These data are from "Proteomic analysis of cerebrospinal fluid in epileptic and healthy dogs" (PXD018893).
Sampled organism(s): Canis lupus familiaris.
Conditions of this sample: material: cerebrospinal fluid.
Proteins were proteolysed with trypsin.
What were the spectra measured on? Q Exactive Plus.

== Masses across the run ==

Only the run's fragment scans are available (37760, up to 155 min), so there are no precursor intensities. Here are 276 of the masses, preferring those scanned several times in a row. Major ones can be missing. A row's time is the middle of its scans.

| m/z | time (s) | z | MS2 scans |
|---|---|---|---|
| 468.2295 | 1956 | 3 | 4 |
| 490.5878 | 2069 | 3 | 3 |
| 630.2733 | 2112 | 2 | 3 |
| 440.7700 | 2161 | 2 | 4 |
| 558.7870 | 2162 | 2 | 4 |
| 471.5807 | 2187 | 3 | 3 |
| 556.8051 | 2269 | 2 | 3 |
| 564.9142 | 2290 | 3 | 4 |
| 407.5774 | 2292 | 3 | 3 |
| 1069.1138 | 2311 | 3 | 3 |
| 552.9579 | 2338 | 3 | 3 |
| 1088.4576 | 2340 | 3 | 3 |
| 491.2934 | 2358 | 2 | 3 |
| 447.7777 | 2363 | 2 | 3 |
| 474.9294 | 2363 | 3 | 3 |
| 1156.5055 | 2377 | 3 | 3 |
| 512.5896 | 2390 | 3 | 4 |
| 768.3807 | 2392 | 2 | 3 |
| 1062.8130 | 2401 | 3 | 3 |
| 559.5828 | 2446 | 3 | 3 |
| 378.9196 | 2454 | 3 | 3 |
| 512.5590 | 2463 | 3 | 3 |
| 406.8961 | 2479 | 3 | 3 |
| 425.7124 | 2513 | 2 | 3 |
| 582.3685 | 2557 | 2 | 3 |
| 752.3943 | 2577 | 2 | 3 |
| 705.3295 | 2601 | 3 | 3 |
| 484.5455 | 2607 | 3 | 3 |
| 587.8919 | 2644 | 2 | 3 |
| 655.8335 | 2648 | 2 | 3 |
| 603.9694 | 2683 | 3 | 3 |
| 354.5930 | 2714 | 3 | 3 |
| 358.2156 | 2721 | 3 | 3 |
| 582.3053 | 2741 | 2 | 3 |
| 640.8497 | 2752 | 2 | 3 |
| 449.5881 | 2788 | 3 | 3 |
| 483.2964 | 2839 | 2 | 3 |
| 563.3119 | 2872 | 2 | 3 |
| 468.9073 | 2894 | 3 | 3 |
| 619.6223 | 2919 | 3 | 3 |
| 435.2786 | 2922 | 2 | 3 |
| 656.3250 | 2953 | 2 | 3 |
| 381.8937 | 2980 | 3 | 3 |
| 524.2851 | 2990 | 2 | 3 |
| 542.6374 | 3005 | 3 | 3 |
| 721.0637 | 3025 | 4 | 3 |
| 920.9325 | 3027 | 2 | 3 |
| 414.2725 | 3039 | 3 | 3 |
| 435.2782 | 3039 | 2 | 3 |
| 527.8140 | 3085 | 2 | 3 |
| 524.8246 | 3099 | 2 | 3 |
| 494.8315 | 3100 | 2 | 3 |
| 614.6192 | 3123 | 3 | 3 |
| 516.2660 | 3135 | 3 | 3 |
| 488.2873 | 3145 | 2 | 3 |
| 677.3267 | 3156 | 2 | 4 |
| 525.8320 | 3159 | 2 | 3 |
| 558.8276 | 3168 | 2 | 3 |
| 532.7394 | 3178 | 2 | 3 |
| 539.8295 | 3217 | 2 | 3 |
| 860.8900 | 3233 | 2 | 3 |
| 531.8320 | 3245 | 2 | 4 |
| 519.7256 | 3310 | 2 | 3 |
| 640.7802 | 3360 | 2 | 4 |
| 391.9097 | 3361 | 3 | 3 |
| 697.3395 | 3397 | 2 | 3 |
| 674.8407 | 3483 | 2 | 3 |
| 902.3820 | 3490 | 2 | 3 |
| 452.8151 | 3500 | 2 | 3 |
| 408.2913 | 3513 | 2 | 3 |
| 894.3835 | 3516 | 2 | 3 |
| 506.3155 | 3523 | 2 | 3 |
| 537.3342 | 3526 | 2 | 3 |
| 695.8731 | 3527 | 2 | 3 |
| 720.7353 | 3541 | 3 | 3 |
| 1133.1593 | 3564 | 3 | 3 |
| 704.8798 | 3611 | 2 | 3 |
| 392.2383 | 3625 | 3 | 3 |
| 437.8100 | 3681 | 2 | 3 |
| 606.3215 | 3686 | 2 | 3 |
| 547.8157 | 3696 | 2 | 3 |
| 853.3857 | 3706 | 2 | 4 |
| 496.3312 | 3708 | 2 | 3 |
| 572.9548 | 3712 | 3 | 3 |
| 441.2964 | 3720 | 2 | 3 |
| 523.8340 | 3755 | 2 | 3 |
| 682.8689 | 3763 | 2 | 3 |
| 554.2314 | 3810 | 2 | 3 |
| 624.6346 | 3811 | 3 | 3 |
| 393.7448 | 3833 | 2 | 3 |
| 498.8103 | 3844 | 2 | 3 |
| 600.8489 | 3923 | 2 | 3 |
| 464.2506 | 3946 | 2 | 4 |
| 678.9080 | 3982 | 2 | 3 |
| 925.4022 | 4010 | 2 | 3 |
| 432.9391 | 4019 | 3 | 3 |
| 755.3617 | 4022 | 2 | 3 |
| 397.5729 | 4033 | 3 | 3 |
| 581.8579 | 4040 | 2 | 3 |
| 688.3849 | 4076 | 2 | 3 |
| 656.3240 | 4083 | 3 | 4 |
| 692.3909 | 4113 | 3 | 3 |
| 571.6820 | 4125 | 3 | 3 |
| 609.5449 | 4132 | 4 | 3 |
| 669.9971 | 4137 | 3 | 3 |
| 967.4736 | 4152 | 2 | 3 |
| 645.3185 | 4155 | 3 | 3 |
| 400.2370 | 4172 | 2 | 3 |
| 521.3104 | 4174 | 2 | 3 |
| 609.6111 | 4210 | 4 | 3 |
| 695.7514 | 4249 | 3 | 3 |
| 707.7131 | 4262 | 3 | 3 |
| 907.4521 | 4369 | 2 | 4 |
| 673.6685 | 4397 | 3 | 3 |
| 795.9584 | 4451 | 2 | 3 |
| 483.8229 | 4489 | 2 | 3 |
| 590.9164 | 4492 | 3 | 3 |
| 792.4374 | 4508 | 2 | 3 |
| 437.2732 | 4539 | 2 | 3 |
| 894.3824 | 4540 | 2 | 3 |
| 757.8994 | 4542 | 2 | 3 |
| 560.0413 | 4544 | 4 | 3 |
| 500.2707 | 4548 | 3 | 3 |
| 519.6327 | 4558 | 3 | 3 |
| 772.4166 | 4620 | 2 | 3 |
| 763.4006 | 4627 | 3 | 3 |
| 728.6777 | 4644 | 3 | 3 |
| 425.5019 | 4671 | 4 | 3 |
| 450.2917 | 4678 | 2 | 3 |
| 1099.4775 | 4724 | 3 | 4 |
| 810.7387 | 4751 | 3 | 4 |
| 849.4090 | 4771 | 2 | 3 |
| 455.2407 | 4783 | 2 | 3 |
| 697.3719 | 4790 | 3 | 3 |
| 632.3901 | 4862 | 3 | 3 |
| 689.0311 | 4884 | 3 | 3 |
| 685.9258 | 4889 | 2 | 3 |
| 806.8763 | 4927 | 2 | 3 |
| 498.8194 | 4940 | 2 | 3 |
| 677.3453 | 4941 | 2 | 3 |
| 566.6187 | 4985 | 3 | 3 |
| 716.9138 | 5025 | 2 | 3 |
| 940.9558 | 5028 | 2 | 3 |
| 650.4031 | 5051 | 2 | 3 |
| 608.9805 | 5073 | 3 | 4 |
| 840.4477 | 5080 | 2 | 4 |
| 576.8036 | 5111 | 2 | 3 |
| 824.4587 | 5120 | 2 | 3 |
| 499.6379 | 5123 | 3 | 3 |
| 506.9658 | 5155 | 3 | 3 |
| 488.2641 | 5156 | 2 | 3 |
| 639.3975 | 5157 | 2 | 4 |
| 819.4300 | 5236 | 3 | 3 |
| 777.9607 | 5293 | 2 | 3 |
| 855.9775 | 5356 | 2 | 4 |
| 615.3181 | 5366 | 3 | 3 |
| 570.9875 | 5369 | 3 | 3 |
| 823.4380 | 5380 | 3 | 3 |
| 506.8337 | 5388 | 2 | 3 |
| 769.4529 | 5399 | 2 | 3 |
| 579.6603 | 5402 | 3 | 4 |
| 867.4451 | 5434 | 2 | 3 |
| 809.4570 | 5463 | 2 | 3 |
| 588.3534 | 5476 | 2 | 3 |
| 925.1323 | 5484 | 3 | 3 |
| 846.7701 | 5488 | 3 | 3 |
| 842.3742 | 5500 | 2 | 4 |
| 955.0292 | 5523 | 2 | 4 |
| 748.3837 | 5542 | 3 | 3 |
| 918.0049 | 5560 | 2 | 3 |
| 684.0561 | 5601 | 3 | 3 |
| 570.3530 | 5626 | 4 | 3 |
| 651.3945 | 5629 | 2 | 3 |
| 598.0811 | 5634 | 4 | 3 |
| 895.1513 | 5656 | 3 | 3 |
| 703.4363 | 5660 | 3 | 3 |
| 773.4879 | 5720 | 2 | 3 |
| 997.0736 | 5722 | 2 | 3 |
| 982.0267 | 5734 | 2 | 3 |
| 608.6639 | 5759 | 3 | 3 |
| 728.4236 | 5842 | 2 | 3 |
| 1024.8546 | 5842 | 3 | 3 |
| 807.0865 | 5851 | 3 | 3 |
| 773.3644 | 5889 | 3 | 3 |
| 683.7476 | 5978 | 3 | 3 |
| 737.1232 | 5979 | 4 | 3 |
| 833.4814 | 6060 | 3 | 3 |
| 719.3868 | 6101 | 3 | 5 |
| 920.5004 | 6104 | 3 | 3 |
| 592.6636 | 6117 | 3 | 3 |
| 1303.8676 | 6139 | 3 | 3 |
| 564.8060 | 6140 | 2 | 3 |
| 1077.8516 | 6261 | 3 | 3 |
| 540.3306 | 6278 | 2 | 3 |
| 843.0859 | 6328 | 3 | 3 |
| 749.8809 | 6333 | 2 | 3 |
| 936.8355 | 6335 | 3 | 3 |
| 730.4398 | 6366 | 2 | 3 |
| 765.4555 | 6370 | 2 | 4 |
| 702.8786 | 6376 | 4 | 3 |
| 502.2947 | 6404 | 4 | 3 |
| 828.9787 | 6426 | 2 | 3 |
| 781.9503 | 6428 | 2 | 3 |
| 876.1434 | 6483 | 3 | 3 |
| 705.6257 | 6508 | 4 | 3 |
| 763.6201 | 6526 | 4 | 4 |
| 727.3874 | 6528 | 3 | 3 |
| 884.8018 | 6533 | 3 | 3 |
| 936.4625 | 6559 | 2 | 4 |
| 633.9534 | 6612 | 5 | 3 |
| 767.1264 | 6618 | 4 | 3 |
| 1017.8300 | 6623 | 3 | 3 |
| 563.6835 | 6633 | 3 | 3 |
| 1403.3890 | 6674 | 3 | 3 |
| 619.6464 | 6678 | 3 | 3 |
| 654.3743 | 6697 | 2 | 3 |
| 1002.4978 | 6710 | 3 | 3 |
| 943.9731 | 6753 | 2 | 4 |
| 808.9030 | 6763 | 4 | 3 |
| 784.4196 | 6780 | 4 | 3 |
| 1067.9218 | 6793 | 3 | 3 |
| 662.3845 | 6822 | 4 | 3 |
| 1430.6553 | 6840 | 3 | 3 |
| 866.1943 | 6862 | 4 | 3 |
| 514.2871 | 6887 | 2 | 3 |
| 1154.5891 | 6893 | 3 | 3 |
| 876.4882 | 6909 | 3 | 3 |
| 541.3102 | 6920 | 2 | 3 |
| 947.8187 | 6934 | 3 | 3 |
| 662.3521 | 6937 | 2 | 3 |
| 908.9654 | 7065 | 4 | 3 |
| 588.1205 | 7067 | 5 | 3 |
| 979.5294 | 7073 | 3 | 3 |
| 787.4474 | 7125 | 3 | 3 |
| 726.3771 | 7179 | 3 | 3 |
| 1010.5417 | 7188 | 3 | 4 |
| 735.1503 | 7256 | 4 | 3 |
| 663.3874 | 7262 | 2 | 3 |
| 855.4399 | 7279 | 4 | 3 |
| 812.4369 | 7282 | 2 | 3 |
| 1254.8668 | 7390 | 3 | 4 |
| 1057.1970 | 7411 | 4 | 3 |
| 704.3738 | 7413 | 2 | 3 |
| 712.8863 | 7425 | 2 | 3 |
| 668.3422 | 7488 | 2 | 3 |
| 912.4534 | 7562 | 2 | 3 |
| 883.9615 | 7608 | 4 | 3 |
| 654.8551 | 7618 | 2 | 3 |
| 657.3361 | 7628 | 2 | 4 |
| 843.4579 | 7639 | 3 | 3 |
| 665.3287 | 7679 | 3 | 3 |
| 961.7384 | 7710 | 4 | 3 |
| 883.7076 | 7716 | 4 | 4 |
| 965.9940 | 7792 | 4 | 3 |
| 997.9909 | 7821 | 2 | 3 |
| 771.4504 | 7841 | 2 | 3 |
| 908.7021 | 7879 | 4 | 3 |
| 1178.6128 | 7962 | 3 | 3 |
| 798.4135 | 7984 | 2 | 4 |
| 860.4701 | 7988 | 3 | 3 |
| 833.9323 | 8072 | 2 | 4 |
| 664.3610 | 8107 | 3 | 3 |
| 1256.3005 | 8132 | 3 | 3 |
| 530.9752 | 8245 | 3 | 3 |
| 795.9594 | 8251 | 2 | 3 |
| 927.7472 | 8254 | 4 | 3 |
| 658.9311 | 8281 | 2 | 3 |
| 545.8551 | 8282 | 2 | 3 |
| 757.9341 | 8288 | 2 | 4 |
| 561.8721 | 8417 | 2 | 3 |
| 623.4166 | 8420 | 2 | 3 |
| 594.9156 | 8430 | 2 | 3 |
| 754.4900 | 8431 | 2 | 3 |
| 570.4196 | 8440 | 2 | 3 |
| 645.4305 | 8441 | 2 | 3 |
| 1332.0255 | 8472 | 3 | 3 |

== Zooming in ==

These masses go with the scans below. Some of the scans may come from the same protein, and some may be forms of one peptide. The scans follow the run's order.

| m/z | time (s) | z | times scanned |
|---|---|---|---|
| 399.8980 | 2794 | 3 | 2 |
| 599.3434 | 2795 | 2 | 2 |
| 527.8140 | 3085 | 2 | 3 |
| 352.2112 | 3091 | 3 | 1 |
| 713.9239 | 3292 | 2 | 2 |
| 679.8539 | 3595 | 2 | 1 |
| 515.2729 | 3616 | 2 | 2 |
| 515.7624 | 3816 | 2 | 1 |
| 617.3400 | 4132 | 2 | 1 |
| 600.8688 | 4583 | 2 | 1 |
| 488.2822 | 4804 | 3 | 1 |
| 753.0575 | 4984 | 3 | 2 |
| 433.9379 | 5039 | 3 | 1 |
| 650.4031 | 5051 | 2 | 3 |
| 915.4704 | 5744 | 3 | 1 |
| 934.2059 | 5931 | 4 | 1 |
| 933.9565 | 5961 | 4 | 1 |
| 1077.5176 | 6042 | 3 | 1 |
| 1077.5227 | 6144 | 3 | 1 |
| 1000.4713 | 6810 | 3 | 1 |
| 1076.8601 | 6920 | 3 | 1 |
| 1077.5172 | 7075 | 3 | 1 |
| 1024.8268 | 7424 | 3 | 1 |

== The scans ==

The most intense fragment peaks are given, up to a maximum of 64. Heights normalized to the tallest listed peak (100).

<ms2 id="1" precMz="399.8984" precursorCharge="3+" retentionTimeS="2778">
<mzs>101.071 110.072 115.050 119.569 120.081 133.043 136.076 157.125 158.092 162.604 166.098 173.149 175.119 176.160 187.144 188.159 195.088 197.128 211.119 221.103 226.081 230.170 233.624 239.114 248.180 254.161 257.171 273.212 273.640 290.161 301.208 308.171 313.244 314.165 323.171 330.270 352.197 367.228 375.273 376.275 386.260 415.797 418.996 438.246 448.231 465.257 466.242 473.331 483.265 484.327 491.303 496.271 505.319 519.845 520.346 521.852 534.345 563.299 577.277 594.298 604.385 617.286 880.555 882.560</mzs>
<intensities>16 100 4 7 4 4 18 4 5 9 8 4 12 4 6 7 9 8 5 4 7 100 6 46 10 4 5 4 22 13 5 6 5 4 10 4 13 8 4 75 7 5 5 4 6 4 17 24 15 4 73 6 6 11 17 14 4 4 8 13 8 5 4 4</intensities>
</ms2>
Peak assignments: immonium H = 110.072, cleaved tag = 230.170, y1 = 376.275, y2 = 491.303, b2 = 239.114, b4 = 466.242, immonium Q = 101.071, b3 = 352.197, b5 = 594.298, y3 = 604.385, b5-NH3 = 577.277, b4-H2O = 448.231, b4²⁺ = 233.624, a2 = 211.119, a4 = 438.246, b2-H2O = 221.103
Likeliest peptide: HTLNQIDK[+229.1629] (confidence 99%)

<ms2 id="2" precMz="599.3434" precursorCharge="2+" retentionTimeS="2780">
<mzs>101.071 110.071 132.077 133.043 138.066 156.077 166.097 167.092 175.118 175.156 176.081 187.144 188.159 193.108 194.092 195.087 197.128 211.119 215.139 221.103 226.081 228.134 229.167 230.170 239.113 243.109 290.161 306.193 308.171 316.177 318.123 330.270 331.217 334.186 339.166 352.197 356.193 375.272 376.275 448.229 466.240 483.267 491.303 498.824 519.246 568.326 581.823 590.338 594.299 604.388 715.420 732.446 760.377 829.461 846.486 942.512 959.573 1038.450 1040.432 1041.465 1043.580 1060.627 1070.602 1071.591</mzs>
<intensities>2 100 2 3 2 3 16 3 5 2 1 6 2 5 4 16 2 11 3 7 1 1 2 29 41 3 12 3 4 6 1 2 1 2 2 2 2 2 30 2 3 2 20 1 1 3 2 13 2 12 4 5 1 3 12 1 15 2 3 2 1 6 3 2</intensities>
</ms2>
The same neutral mass as scan 1, at another charge and at about the same time. The peaks in common include that scan's b2, b3, b4, b5, y1, y2 and y3.
Peak assignments: immonium H = 110.071, b2 = 239.113, y1 = 376.275, cleaved tag = 230.170, y2 = 491.303, y6 = 959.573, parent-H2O²⁺ = 590.338, y5 = 846.486, y3 = 604.388, a2 = 211.119, b2-H2O = 221.103, internal TL-CO = 187.144, y7 = 1060.627, y4 = 732.446, y4-NH3 = 715.420, y5-NH3 = 829.461, internal NQ = 243.109, internal TL = 215.139, b4 = 466.240, internal LNQ = 356.193, b3 = 352.197, immonium Q = 101.071, b5 = 594.299, b3-H2O = 334.186, internal TL-H2O = 197.128, b4-H2O = 448.229, internal LN = 228.134
Likeliest peptide: HTLNQIDK[+229.1629] (confidence 99%)

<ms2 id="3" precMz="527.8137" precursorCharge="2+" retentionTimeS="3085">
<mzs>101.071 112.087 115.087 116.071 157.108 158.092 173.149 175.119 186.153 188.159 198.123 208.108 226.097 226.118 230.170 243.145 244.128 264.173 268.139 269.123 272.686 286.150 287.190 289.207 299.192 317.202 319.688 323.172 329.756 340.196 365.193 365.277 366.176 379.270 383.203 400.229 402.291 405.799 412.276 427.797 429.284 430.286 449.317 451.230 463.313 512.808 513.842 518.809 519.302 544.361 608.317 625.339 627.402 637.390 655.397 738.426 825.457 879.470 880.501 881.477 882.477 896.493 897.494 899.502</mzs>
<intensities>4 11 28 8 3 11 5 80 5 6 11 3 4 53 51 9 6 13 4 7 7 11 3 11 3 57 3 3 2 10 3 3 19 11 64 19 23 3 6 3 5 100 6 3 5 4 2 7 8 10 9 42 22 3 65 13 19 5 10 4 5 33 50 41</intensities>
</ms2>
Peak assignments: none
Likeliest peptide: unknown

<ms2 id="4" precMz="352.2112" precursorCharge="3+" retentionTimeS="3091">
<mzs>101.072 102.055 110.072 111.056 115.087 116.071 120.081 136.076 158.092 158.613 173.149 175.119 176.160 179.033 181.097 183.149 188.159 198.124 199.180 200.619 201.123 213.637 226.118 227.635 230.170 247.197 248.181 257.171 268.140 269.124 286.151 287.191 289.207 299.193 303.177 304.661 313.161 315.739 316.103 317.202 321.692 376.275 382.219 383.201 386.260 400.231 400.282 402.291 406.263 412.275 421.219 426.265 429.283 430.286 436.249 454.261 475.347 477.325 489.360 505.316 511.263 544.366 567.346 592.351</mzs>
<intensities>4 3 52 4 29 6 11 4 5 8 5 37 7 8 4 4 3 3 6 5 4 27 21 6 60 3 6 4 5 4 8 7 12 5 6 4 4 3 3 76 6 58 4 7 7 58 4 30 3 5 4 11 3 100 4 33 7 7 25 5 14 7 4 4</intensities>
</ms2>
Peak assignments: b2 = 430.286, b1 = 317.202, cleaved tag = 230.170, y3 = 400.231, y1 = 175.119, a2 = 402.291, internal PQ = 226.118, y4-NH3 = 511.263, a1 = 289.207, y2-NH3 = 286.151, y3-NH3 = 383.201, y2 = 303.177, y1-NH3 = 158.092, b2-H2O = 412.275, y3²⁺ = 200.619, immonium Q = 101.072, y5-NH3²⁺ = 304.661, y3-H2O = 382.219, internal PQ-CO = 198.124
Likeliest peptide: [+229.1629]-SLPQPQR (confidence 70%)

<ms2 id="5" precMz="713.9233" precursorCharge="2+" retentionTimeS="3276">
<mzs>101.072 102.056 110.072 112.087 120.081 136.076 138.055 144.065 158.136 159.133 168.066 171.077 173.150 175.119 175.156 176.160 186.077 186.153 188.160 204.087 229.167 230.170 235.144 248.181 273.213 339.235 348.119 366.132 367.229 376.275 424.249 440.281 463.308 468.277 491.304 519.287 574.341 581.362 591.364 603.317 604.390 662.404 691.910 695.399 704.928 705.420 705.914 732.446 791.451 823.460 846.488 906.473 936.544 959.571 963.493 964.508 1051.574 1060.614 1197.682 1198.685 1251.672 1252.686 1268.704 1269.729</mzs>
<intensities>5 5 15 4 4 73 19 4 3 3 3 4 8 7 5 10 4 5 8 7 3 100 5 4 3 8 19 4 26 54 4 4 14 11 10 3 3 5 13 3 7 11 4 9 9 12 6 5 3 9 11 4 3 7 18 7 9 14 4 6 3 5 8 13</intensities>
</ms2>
Relative to scan 1, this peptide measures about 229.16 Da heavier. Recurring here: scan 1's y1, y2 and y3. Moved by the same mass: that scan's b2 to 468.277, b3 to 581.362, b4 to 695.399, b5 to 823.460.
Peak assignments: cleaved tag = 230.170, y1 = 376.275, b1 = 367.229, immonium H = 110.072, y7 = 1060.614, parent-NH3²⁺ = 705.420, b2 = 468.277, y5 = 846.488, y2 = 491.304, b7 = 1051.574, parent-H2O²⁺ = 704.928, b5 = 823.460, b4 = 695.399, a1 = 339.235, y6 = 959.571, y3 = 604.390, b3 = 581.362, y4 = 732.446, immonium Q = 101.072, a2 = 440.281, b6 = 936.544
Likeliest peptide: [+229.1629]-HTLNQIDK[+229.1629] (confidence 99%)

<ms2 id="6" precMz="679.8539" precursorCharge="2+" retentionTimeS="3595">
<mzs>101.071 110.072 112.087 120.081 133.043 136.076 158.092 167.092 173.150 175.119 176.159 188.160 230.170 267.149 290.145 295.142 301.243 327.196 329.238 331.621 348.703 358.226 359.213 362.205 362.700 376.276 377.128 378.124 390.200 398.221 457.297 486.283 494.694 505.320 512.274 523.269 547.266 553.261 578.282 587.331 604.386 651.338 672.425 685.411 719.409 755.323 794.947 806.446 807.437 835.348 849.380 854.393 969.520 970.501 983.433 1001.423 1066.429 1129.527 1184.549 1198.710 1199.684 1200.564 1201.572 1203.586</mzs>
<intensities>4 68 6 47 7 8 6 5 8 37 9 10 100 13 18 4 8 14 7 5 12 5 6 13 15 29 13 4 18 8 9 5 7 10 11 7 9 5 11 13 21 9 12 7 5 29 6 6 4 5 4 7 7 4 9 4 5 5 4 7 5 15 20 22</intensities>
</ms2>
Peak assignments: cleaved tag = 230.170, b4 = 755.323, y1 = 376.276, y3 = 604.386, b1 = 390.200, a1 = 362.205, y2 = 505.320, b6 = 983.433, immonium Y = 136.076, immonium C(cam) = 133.043, b5 = 854.393, y5 = 806.446, b2 = 553.261, y4 = 719.409
Likeliest peptide: [+229.1629]-C[+57.0215]YSDVEK[+229.1629] (confidence 99%)

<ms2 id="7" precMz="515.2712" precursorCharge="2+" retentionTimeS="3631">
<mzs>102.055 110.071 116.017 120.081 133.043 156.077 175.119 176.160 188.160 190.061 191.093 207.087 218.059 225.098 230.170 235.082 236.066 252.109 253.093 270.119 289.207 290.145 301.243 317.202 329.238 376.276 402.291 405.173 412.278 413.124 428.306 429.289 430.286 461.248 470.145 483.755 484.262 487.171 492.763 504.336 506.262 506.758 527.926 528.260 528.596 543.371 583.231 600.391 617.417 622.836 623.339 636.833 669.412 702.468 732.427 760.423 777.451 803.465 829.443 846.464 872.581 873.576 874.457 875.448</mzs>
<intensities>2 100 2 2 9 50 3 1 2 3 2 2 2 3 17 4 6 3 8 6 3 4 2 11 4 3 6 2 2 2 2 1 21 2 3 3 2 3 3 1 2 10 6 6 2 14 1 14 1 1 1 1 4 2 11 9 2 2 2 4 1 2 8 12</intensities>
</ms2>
Peak assignments: immonium H = 110.071, y1 = 156.077, b2 = 430.286, cleaved tag = 230.170, b3 = 543.371, b4 = 600.391, b1 = 317.202, a5 = 732.427, parent-NH3²⁺ = 506.758, immonium C(cam) = 133.043, b5 = 760.423, b6 = 874.457, y2-NH3 = 253.093, y2 = 270.119, a2 = 402.291, a6 = 846.464, y4-NH3 = 470.145, y2-H2O = 252.109, a1 = 289.207, y4 = 487.171, y3-NH3 = 413.124, parent-H2O²⁺ = 506.262, b2-H2O = 412.278, internal GC[+57.0215] = 218.059, y5-NH3 = 583.231
Likeliest peptide: [+229.1629]-SLLGC[+57.0215]NH (confidence 99%)

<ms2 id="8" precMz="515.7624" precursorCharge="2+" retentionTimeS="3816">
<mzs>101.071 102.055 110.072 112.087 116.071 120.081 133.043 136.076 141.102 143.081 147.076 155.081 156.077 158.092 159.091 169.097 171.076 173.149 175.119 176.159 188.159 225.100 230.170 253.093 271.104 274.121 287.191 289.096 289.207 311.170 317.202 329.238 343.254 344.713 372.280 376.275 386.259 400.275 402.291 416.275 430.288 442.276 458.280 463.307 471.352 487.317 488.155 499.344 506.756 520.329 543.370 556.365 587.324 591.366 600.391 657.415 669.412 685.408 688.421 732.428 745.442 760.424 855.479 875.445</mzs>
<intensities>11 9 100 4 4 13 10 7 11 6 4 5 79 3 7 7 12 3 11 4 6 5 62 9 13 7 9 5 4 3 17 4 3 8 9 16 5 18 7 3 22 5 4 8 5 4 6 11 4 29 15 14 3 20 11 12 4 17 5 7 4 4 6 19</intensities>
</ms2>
Compared with scan 7, the neutral mass is about 0.98 Da heavier. The peaks in common include that scan's b1, b2, b3, b4, b5 and y1. Moved by the same mass: scan 7's b6 to 875.445, y2 to 271.104, y4 to 488.155.
Peak assignments: immonium H = 110.072, y1 = 156.077, cleaved tag = 230.170, b2 = 430.288, b6 = 875.445, b1 = 317.202, b3 = 543.370, y2 = 271.104, b4 = 600.391, immonium C(cam) = 133.043, y2-H2O = 253.093, a2 = 402.291, a5 = 732.428, y4 = 488.155, b5 = 760.424, a1 = 289.207, parent-H2O²⁺ = 506.756
Likeliest peptide: [+229.1629]-SLLGC[+57.0215]N[+0.9840]H (confidence 99%)

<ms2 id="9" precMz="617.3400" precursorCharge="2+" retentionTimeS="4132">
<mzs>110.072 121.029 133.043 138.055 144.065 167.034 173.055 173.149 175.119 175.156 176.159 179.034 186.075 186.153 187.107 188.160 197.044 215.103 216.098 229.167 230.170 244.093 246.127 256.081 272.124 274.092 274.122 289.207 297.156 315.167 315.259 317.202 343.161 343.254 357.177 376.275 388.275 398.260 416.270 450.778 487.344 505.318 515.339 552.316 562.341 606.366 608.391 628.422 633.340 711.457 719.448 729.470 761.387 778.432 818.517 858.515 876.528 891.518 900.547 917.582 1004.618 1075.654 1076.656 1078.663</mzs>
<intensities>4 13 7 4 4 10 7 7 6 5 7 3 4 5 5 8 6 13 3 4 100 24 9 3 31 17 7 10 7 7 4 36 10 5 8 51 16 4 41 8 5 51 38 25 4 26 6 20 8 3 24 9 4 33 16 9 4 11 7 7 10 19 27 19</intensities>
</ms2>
Peak assignments: cleaved tag = 230.170, y2 = 505.318, y1 = 376.275, y4 = 778.432, b3 = 272.124, internal DGA = 244.093, b2 = 215.103, y5 = 891.518, b4 = 343.161, internal DGAL = 357.177, immonium C(cam) = 133.043, a4 = 315.167, a2 = 187.107
Likeliest peptide: VDGALC[+57.0215]IEK[+229.1629] (confidence 99%)

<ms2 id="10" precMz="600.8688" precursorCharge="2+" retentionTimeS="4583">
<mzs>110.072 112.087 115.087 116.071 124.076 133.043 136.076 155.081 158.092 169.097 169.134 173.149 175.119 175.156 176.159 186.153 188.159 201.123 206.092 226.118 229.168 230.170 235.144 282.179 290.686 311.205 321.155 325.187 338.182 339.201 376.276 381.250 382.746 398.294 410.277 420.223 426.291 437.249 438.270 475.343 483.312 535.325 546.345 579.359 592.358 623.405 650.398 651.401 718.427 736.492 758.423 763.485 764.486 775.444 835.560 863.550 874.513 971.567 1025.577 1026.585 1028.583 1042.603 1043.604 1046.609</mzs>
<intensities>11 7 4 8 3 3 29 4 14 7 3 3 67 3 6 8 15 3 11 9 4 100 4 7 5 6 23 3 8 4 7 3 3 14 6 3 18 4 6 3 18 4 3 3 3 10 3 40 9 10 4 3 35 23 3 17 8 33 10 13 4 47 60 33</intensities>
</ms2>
Peak assignments: cleaved tag = 230.170, y1 = 175.119, b5 = 651.401, b6 = 764.486, immonium Y = 136.076, y7 = 775.444, y2-NH3 = 321.155, b2 = 426.291, b3 = 483.312, b7 = 863.550, y1-NH3 = 158.092, a2 = 398.294, a5 = 623.405, a6 = 736.492, y6 = 718.427, internal GPA = 226.118, y8 = 874.513, y2 = 338.182, immonium R-NH3 = 112.087, internal PAL = 282.179, internal GPAL = 339.201, y7-NH3 = 758.423, y3 = 437.249, internal PALV = 381.250, internal VGPA = 325.187, parent-NH3²⁺ = 592.358, a7 = 835.560, y3-NH3 = 420.223
Likeliest peptide: [+229.1629]-PVGPALVYR (confidence 99%)

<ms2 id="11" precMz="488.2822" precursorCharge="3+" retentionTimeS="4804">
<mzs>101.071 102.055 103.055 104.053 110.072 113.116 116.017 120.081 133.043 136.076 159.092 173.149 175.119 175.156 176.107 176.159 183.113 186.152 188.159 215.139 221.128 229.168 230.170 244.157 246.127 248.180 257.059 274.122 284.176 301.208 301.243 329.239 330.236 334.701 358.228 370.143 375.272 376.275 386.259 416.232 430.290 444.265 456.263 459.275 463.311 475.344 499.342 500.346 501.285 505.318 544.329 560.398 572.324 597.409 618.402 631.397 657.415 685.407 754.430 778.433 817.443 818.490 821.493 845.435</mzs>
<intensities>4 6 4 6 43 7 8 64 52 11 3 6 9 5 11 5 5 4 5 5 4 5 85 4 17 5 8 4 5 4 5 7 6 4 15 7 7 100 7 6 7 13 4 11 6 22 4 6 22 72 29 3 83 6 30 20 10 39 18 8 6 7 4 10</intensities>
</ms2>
Against scan 9, this peptide measures about 229.16 Da heavier. The peaks in common include that scan's y1, y2 and y4. Shifted by that mass: scan 9's b2 to 444.265, b3 to 501.285, b4 to 572.324.
Peak assignments: y1 = 376.275, cleaved tag = 230.170, b4 = 572.324, y2 = 505.318, immonium C(cam) = 133.043, b5 = 685.407, y3 = 618.402, a4 = 544.329, b3 = 501.285, b2 = 444.265, b6 = 845.435, a5 = 657.415, y4 = 778.433, b1 = 329.239, immonium E = 102.055, a6 = 817.443, a1 = 301.243, y2-H2O²⁺ = 244.157
Likeliest peptide: [+229.1629]-VDGALC[+57.0215]IEK[+229.1629] (confidence 99%)

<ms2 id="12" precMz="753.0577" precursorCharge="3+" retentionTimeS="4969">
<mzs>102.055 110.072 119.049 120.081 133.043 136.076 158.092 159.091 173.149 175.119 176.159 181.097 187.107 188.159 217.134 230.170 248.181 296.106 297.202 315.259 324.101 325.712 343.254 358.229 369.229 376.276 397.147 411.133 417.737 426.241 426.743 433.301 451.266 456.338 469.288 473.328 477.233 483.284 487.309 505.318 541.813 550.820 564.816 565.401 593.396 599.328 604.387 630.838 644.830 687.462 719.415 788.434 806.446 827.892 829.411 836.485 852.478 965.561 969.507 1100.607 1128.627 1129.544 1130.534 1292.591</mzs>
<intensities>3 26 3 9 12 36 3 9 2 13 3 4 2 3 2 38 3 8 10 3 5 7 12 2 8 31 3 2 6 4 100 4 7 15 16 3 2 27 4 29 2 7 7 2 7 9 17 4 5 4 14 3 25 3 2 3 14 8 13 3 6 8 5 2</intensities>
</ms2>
Relative to scan 6, the neutral mass is about 898.46 Da heavier. Recurring here: scan 6's y1, y2, y3, y4 and y5.
Peak assignments: b6²⁺ = 426.743, cleaved tag = 230.170, immonium Y = 136.076, y1 = 376.276, y2 = 505.318, b7²⁺ = 483.284, immonium H = 110.072, y5 = 806.446, y3 = 604.387, b2 = 456.338, y4 = 719.415, b6 = 852.478, y6 = 969.507, immonium C(cam) = 133.043, b1 = 343.254, b3²⁺ = 297.202, y7 = 1129.544, internal YC[+57.0215]-CO = 296.106, b5²⁺ = 369.229, b7 = 965.561, b8²⁺ = 564.816, b3 = 593.396, b4²⁺ = 325.712, b8 = 1128.627, b6-H2O²⁺ = 417.737, internal YC[+57.0215] = 324.101, b9²⁺ = 644.830, y2-H2O = 487.309, a1 = 315.259, internal HGSD = 397.147, immonium E = 102.055, y5-H2O = 788.434, internal C[+57.0215]YS = 411.133, a3 = 565.401
Likeliest peptide: [+229.1629]-LIHGSDLYC[+57.0215]YSDVEK[+229.1629] (confidence 99%)

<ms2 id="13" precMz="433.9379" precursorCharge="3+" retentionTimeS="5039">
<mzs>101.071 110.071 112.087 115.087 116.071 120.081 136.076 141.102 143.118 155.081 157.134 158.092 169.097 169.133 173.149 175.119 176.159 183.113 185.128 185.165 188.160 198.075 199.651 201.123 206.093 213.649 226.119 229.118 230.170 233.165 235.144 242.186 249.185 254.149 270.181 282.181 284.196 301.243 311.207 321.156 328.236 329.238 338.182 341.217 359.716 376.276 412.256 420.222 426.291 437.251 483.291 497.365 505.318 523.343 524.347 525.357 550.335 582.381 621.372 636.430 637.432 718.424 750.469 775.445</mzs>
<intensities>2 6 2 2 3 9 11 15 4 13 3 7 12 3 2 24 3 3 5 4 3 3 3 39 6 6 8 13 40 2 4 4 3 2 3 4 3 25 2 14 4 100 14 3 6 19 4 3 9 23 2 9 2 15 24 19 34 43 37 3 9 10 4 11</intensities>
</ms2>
Relative to scan 10, the neutral mass is about 99.07 Da heavier. The peaks in common include scan 10's y1, y2, y3, y6 and y7. Shifted by that mass: that scan's b2 to 525.357 (b3 here), b3 to 582.381 (b4 here), b5 to 750.469 (b6 here).
Peak assignments: b1 = 329.238, b4 = 582.381, cleaved tag = 230.170, y5 = 621.372, y4 = 550.335, a1 = 301.243, y1 = 175.119, y3 = 437.251, b3 = 525.357, internal PA-CO = 141.102, y2-NH3 = 321.156, y2 = 338.182, internal GP = 155.081, internal PA = 169.097, immonium Y = 136.076, y7 = 775.445, y6 = 718.424, b2 = 426.291, a3 = 497.365, internal GPA = 226.119, y1-NH3 = 158.092, y6²⁺ = 359.716, internal AL = 185.128, b6 = 750.469, internal PAL = 282.181, y3-NH3 = 420.222, internal AL-CO = 157.134, internal ALV = 284.196, immonium R-NH3 = 112.087, internal PVG = 254.149
Likeliest peptide: [+229.1629]-VPVGPALVYR (confidence 99%)

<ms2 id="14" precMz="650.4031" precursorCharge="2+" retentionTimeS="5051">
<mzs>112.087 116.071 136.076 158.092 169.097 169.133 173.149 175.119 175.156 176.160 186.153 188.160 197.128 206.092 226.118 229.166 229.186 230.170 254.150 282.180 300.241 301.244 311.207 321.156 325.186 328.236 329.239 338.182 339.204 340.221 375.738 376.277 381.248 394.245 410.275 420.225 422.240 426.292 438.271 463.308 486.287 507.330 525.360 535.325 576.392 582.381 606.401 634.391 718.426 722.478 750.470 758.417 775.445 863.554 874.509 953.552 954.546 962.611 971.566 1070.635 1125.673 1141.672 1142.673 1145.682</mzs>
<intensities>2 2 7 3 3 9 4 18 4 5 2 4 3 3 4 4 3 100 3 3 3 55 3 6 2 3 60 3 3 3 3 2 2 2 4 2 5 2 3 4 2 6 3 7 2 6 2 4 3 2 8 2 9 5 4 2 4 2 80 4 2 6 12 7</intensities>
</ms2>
Same neutral mass as scan 13, in a different charge state and at about the same time. The peaks in common include that scan's b2, b3, b4, b6, y1, y2, y6 and y7.
Peak assignments: cleaved tag = 230.170, y9 = 971.566, b1 = 329.239, a1 = 301.244, y1 = 175.119, y7 = 775.445, internal PV-CO = 169.133, b6 = 750.470, internal PVGPAL = 535.325, immonium Y = 136.076, b4 = 582.381, y2-NH3 = 321.156, internal PVGPA = 422.240, b7 = 863.554, y9-NH3 = 954.546, y8 = 874.509, internal GPA = 226.118, y1-NH3 = 158.092, internal GPAL = 339.204, y2 = 338.182, y6 = 718.426, internal PV = 197.128, internal PVG = 254.150, internal PAL = 282.180, b3 = 525.360, internal PA = 169.097, immonium R-NH3 = 112.087, y7-NH3 = 758.417, internal PALV = 381.248, b2 = 426.292, internal VGPA = 325.186, y3-NH3 = 420.225, a6 = 722.478, y9²⁺ = 486.287
Likeliest peptide: [+229.1629]-VPVGPALVYR (confidence 99%)

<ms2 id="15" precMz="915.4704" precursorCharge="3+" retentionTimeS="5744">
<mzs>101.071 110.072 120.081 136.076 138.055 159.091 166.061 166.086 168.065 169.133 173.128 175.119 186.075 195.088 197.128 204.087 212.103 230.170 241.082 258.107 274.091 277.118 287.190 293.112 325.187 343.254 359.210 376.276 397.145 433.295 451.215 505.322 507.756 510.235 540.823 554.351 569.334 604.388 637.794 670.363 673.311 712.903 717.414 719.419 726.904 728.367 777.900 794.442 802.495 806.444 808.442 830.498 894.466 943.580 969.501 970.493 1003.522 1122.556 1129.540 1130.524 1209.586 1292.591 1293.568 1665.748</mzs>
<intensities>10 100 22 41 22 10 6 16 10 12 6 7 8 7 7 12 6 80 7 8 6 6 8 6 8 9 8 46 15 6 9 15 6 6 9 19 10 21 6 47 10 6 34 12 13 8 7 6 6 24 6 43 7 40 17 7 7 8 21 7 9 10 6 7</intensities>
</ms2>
Relative to scan 12, this peptide measures about 487.24 Da heavier. Shared peaks include that scan's y1, y2, y3, y4, y5, y6 and y7. Shifted by that mass, divided by the ion's charge: that scan's b1 to 830.498 (b6 here), b2 to 943.580 (b7 here), b3²⁺ to 540.823 (b8²⁺ here), b4²⁺ to 569.334 (b9²⁺ here), b6²⁺ to 670.363 (b11²⁺ here).
Peak assignments: immonium H = 110.072, cleaved tag = 230.170, b11²⁺ = 670.363, y1 = 376.276, b6 = 830.498, immonium Y = 136.076, b7 = 943.580, b5 = 717.414, y5 = 806.444, y3 = 604.388, y7 = 1129.540, b4 = 554.351, y6 = 969.501, y2 = 505.322, internal HGSD = 397.145, b12²⁺ = 726.904, y4 = 719.419, y8 = 1292.591, b9²⁺ = 569.334, b8²⁺ = 540.823, b1 = 287.190, internal HG = 195.088, b13²⁺ = 808.442, y8-H2O²⁺ = 637.794
Likeliest peptide: [+229.1629]-GPGLYLIHGSDLYC[+57.0215]YSDVEK[+229.1629] (confidence 99%)

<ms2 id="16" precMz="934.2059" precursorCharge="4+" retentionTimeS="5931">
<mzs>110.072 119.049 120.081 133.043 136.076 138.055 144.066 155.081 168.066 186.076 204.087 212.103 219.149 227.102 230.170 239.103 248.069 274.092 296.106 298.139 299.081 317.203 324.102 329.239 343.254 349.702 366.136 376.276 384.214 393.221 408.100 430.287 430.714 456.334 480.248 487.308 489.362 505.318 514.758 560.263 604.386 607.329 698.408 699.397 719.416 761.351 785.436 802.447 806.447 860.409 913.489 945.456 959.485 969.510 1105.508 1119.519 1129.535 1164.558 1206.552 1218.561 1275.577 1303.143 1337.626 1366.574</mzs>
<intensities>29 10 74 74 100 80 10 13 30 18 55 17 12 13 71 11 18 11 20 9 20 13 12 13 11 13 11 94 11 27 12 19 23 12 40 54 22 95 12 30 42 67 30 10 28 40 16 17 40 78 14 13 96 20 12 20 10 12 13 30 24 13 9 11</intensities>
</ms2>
Peak assignments: immonium Y = 136.076, y2 = 505.318, y1 = 376.276, immonium C(cam) = 133.043, cleaved tag = 230.170, b3 = 487.308, y3 = 604.386, y5 = 806.447, b5 = 698.408, b10 = 1218.561, immonium H = 110.072, y4 = 719.416, b11 = 1275.577, y6 = 969.510, b2 = 430.287, internal GPG = 212.103, b6 = 785.436, b1 = 317.203, b21²⁺ = 1164.558, y7 = 1129.535
Likeliest peptide: [+229.1629]-SLGPNSC[+57.0215]SAN[+0.9840]GPGLYLIHGSDLYC[+57.0215]YSDVEK[+229.1629] with an M+1 precursor (confidence 90%)

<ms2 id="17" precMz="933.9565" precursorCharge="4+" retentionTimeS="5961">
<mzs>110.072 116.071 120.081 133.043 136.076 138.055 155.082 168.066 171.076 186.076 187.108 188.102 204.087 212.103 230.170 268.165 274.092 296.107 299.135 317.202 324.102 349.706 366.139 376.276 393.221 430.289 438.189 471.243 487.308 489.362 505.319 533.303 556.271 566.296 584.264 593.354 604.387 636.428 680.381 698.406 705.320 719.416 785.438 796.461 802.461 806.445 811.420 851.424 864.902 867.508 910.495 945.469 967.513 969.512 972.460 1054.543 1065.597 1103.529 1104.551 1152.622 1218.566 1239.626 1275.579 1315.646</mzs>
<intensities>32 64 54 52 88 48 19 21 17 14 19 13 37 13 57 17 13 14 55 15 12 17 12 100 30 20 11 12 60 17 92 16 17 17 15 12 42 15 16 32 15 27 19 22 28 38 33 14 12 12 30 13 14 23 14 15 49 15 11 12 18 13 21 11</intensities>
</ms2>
Compared with scan 15, the neutral mass is about 988.41 Da heavier. Recurring here: scan 15's y1, y2, y3, y4, y5 and y6. Moved by the same mass: that scan's b1 to 1275.579 (b11 here).
Peak assignments: y1 = 376.276, y2 = 505.319, immonium Y = 136.076, b3 = 487.308, cleaved tag = 230.170, internal PNS = 299.135, immonium C(cam) = 133.043, y3 = 604.387, y5 = 806.445, immonium H = 110.072, b5 = 698.406, y4 = 719.416, y6 = 969.512, b11 = 1275.579, b2 = 430.289, internal GP = 155.082, b6 = 785.438, b10 = 1218.566, y7-H2O²⁺ = 556.271, internal LGP = 268.165, b1 = 317.202, b9 = 1103.529, internal YC[+57.0215]-CO = 296.107, b7 = 945.469, internal PN = 212.103, internal YC[+57.0215] = 324.102, y21²⁺ = 1315.646
Likeliest peptide: [+229.1629]-SLGPNSC[+57.0215]SAN[+0.9840]GPGLYLIHGSDLYC[+57.0215]YSDVEK[+229.1629] (confidence 95%)

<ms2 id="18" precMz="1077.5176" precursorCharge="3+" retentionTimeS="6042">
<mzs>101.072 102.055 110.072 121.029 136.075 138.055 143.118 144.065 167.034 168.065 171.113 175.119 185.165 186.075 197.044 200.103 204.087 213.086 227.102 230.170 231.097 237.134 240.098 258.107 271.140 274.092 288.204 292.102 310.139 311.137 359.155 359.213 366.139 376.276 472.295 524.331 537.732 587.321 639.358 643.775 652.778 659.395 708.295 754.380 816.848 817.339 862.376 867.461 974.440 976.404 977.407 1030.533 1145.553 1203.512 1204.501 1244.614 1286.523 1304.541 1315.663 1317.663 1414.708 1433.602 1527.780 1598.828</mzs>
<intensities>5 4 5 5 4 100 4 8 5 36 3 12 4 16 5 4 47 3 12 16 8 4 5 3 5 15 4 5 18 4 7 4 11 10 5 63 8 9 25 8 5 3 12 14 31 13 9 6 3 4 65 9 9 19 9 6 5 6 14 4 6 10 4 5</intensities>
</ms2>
Peak assignments: b6 = 977.407, y4 = 524.331, y5 = 639.358, b8 = 1203.512, cleaved tag = 230.170, y11 = 1315.663, y6 = 754.380, y1 = 175.119, b10 = 1433.602, y8 = 1030.533, b5 = 862.376, b3 = 587.321, y9 = 1145.553, internal TEQ = 359.155, y12 = 1414.708, b9 = 1304.541, y7 = 867.461, y10 = 1244.614, immonium Q = 101.072, internal QAA = 271.140, b2 = 472.295, b9-H2O = 1286.523, immonium H = 110.072, y14 = 1598.828, b1 = 359.213, y2 = 288.204, immonium Y = 136.075, immonium E = 102.055
Likeliest peptide: [+229.1629]-ELDC[+57.0215]DDPETEQAALVAVDYIN[+0.9840]N[+0.9840]HVLR (confidence 99%)

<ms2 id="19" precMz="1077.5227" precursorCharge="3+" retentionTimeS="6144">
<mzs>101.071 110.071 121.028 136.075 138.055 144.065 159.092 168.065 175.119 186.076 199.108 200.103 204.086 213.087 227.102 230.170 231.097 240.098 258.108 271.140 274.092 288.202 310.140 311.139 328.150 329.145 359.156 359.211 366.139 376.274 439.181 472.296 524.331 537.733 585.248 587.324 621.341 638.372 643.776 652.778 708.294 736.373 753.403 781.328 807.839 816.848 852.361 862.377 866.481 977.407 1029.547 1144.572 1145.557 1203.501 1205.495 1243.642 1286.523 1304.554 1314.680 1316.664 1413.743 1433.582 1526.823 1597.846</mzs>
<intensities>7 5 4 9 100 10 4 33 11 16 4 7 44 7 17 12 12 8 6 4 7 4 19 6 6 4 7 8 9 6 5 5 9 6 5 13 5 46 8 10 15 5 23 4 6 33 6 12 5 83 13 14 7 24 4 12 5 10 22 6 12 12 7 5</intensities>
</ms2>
Peak assignments: b6 = 977.407, y5 = 638.372, b8 = 1203.501, y6 = 753.403, y11 = 1314.680, internal PET-H2O = 310.140, internal PE = 227.102, y9 = 1144.572, y8 = 1029.547, b3 = 587.324, b5 = 862.377, internal ET = 231.097, y10 = 1243.642, b10 = 1433.582, y12 = 1413.743, cleaved tag = 230.170, y1 = 175.119, b9 = 1304.554, y4 = 524.331, immonium Y = 136.075, internal EQ-H2O = 240.098, b1 = 359.211, y13 = 1526.823, internal TEQ = 359.156, internal QA = 200.103, immonium Q = 101.071, internal DP = 213.087, internal EQ = 258.108, internal PET = 328.150, b9-H2O = 1286.523, internal PETEQ = 585.248, y7 = 866.481, immonium H = 110.071, y14 = 1597.846, y5-NH3 = 621.341, y6-NH3 = 736.373, b2 = 472.296, internal PE-CO = 199.108, internal QAA = 271.140, internal EQA = 329.145, y2 = 288.202
Likeliest peptide: [+229.1629]-ELDC[+57.0215]DDPETEQAALVAVDYIN[+0.9840]NHVLR with an M+1 precursor (confidence 90%)

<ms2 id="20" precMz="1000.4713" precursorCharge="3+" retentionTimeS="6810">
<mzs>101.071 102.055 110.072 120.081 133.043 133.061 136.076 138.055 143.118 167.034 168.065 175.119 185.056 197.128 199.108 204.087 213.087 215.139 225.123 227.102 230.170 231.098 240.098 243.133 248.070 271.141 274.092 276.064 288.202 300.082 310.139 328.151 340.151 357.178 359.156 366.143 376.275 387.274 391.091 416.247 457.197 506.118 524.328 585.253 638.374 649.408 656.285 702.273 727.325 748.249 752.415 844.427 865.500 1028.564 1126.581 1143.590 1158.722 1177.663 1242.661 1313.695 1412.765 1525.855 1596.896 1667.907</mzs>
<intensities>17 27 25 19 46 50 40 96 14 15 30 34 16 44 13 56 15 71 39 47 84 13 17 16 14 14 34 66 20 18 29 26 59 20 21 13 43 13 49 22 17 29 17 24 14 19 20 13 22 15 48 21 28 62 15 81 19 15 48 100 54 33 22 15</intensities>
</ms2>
Against scan 18, this peptide measures about 231.14 Da lighter. The peaks in common include that scan's y1, y2 and y4.
Peak assignments: y11 = 1313.695, y9 = 1143.590, a2 = 215.139, internal DC[+57.0215] = 276.064, y8 = 1028.564, b3-H2O = 340.151, y12 = 1412.765, internal DC[+57.0215]D = 391.091, y10 = 1242.661, y6 = 752.415, internal PE = 227.102, immonium C(cam) = 133.043, immonium Y = 136.076, b2-H2O = 225.123, y1 = 175.119, y13 = 1525.855, internal PET-H2O = 310.139, internal DC[+57.0215]DD = 506.118, y7 = 865.500, a1 = 102.055, internal PET = 328.151, immonium H = 110.072, internal PETEQ = 585.253, y14 = 1596.896, internal TEQ = 359.156, internal PETEQA = 656.285, y2 = 288.202, immonium Q = 101.071, y4 = 524.328, b2 = 243.133, internal DP = 213.087, y20²⁺ = 1126.581, y15 = 1667.907, b6 = 748.249, internal DC[+57.0215]-CO = 248.070, y5 = 638.374, internal QAA = 271.141, internal ET = 231.098, y3 = 387.274, internal PE-CO = 199.108
Likeliest peptide: ELDC[+57.0215]DDPETEQAALVAVDYINNHVLR (confidence 99%)

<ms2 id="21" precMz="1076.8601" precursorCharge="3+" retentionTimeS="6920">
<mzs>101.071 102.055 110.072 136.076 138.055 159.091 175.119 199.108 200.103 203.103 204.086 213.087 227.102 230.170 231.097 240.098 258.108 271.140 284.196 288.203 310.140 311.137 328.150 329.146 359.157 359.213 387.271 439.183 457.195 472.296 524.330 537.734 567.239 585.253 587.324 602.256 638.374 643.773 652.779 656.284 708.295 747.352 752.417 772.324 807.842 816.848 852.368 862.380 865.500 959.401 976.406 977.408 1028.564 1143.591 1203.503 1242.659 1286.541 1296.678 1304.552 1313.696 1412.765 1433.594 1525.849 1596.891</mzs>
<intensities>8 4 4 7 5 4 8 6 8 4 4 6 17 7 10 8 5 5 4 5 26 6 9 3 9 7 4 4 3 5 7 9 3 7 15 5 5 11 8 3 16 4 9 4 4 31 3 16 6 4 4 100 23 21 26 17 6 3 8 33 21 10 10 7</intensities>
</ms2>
Relative to scan 20, the neutral mass is about 229.17 Da heavier. Shared peaks include that scan's y7, y8, y9, y10, y11, y12, y13 and y14. Moved by the same mass: scan 20's b2 to 472.296, b6 to 977.408.
Peak assignments: b6 = 977.408, y11 = 1313.696, b8 = 1203.503, internal PET-H2O = 310.140, y8 = 1028.564, y9 = 1143.591, y12 = 1412.765, internal PE = 227.102, y10 = 1242.659, b5 = 862.380, b3 = 587.324, internal ET = 231.097, b10 = 1433.594, y13 = 1525.849, y6 = 752.417, internal TEQ = 359.157, internal PET = 328.150, internal QA = 200.103, internal EQ-H2O = 240.098, y1 = 175.119, b9 = 1304.552, immonium Q = 101.071, y4 = 524.330, internal PETEQ = 585.253, immonium Y = 136.076, y14 = 1596.891, cleaved tag = 230.170, b1 = 359.213, internal EQA-H2O = 311.137, y7 = 865.500, b9-H2O = 1286.541, internal PE-CO = 199.108, internal DP = 213.087, internal QAA = 271.140, y5 = 638.374, b2 = 472.296, y2 = 288.203, internal EQ = 258.108, internal ET-CO = 203.103, immonium E = 102.055, internal ALV = 284.196, b6-H2O = 959.401, y3 = 387.271, immonium H = 110.072, b4 = 747.352, internal PETE = 457.195, internal EQA = 329.146, internal PETEQA = 656.284, y11-NH3 = 1296.678
Likeliest peptide: [+229.1629]-ELDC[+57.0215]DDPETEQAALVAVDYINNHVLR (confidence 99%)

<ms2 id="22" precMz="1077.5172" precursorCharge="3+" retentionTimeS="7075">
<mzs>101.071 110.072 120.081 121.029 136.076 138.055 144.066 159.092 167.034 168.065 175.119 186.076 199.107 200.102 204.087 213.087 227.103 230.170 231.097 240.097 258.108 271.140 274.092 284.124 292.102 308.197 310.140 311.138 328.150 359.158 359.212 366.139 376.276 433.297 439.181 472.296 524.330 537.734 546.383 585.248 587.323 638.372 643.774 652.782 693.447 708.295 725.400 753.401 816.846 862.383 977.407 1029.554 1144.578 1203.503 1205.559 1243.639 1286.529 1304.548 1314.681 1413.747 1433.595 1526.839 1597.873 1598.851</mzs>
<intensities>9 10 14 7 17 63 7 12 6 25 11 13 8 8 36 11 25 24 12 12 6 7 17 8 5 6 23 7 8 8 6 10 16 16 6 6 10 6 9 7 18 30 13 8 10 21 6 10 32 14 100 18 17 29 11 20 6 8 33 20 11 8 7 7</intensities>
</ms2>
Peak assignments: b6 = 977.407, y11 = 1314.681, y5 = 638.372, b8 = 1203.503, internal PE = 227.103, cleaved tag = 230.170, internal PET-H2O = 310.140, y10 = 1243.639, y12 = 1413.747, y8 = 1029.554, b3 = 587.323, y9 = 1144.578, immonium Y = 136.076, b5 = 862.383, internal EQ-H2O = 240.097, internal ET = 231.097, b10 = 1433.595, internal DP = 213.087, y1 = 175.119, y6 = 753.401, immonium H = 110.072, y4 = 524.330, immonium Q = 101.071, y13 = 1526.839, internal PE-CO = 199.107, b9 = 1304.548, internal PET = 328.150, internal TEQ = 359.158, internal QA = 200.102, y14 = 1597.873, internal QAA = 271.140, internal PETEQ = 585.248, b1 = 359.212, internal EQ = 258.108, b2 = 472.296, b9-H2O = 1286.529
Likeliest peptide: [+229.1629]-ELDC[+57.0215]DDPETEQAALVAVDYIN[+0.9840]NHVLR with an M+1 precursor (confidence 65%); [+229.1629]-ELDC[+57.0215]DDPETEQ[+0.9840]AALVAVDYIN[+0.9840]NHVLR (confidence 20%)
Deamidation and a 13C precursor both add about 1 Da.

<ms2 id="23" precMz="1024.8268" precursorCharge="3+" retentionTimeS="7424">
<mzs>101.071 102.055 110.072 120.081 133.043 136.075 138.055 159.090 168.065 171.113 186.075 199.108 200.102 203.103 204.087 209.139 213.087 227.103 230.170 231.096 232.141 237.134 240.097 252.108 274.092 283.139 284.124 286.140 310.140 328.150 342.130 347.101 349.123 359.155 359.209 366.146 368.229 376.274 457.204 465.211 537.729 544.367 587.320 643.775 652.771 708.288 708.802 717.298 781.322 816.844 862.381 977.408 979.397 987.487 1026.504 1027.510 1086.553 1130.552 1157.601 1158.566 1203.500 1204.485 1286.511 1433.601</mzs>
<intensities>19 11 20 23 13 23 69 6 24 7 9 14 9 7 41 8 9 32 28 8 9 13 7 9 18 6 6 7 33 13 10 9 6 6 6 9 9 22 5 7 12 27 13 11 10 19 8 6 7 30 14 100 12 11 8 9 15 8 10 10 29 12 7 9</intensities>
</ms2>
Against scan 21, this peptide measures about 156.10 Da lighter. Shared peaks include scan 21's b1, b3, b5, b6, b8 and b10. Moved by the same mass: scan 21's y4 to 368.229 (y3 here), y9 to 987.487 (y8 here), y10 to 1086.553 (y9 here), y11 to 1157.601 (y10 here).
Peak assignments: b6 = 977.408, internal PET-H2O = 310.140, b8 = 1203.500, cleaved tag = 230.170, immonium Y = 136.075, immonium H = 110.072, immonium Q = 101.071, y9 = 1086.553, b5 = 862.381, b3 = 587.320, immonium C(cam) = 133.043, internal PET = 328.150, y8 = 987.487, immonium E = 102.055, y10 = 1157.601, internal DPE = 342.130, y3 = 368.229, b10 = 1433.601, internal AVD = 286.140, internal TEQ = 359.155, b1 = 359.209
Likeliest peptide: [+229.1629]-ELDC[+57.0215]DDPETEQAALVAVDYINNHVL (confidence 90%)

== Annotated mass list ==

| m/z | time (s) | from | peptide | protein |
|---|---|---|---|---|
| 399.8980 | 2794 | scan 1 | HTLNQIDK[+229.1629] | AHSG |
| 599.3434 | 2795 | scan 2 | HTLNQIDK[+229.1629] | AHSG |
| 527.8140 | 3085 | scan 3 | not assigned | - |
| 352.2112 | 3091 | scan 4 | [+229.1629]-SLPQPQR (uncertain) | HPX, if the peptide is right |
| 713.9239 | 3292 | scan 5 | [+229.1629]-HTLNQIDK[+229.1629] | AHSG |
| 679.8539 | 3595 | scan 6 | [+229.1629]-C[+57.0215]YSDVEK[+229.1629] | HPX |
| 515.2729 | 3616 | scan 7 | [+229.1629]-SLLGC[+57.0215]NH | HPX |
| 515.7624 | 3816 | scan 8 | [+229.1629]-SLLGC[+57.0215]N[+0.9840]H | HPX |
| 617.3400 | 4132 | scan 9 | VDGALC[+57.0215]IEK[+229.1629] | HPX |
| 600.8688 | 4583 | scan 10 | [+229.1629]-PVGPALVYR | AHSG |
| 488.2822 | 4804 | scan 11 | [+229.1629]-VDGALC[+57.0215]IEK[+229.1629] | HPX |
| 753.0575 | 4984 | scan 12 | [+229.1629]-LIHGSDLYC[+57.0215]YSDVEK[+229.1629] | HPX |
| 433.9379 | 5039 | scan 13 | [+229.1629]-VPVGPALVYR | AHSG |
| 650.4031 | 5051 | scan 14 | [+229.1629]-VPVGPALVYR | AHSG |
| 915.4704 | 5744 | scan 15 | [+229.1629]-GPGLYLIHGSDLYC[+57.0215]YSDVEK[+229.1629] | HPX |
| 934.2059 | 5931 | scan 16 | [+229.1629]-SLGPNSC[+57.0215]SAN[+0.9840]GPGLYLIHGSDLYC[+57.0215]YSDVEK[+229.1629] with an M+1 precursor | HPX |
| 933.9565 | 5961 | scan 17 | [+229.1629]-SLGPNSC[+57.0215]SAN[+0.9840]GPGLYLIHGSDLYC[+57.0215]YSDVEK[+229.1629] | HPX |
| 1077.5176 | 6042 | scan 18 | [+229.1629]-ELDC[+57.0215]DDPETEQAALVAVDYIN[+0.9840]N[+0.9840]HVLR | AHSG |
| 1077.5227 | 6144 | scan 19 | [+229.1629]-ELDC[+57.0215]DDPETEQAALVAVDYIN[+0.9840]NHVLR with an M+1 precursor | AHSG |
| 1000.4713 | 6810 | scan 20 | ELDC[+57.0215]DDPETEQAALVAVDYINNHVLR | AHSG |
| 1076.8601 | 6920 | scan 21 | [+229.1629]-ELDC[+57.0215]DDPETEQAALVAVDYINNHVLR | AHSG |
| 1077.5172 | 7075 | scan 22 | [+229.1629]-ELDC[+57.0215]DDPETEQAALVAVDYIN[+0.9840]NHVLR with an M+1 precursor (uncertain) | AHSG |
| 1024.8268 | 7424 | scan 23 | [+229.1629]-ELDC[+57.0215]DDPETEQAALVAVDYINNHVL | AHSG |

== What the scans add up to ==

- Scans 1, 2, 5, 10, 13, 14, 18, 19, 20, 21, 22 and 23: 5 peptides of Alpha-2-HS-glycoprotein (AHSG, A0A8C0P2U0). These scans cover residues 19-54 and 58-65 of its 365 residues.
- Scans 6, 7, 8, 9, 11, 12, 15, 16 and 17: 6 peptides of Hemopexin (HPX, A0A8C0T7L3). These scans cover residues 399-437 and 452-458 of its 458 residues. Scan 4 may belong here too.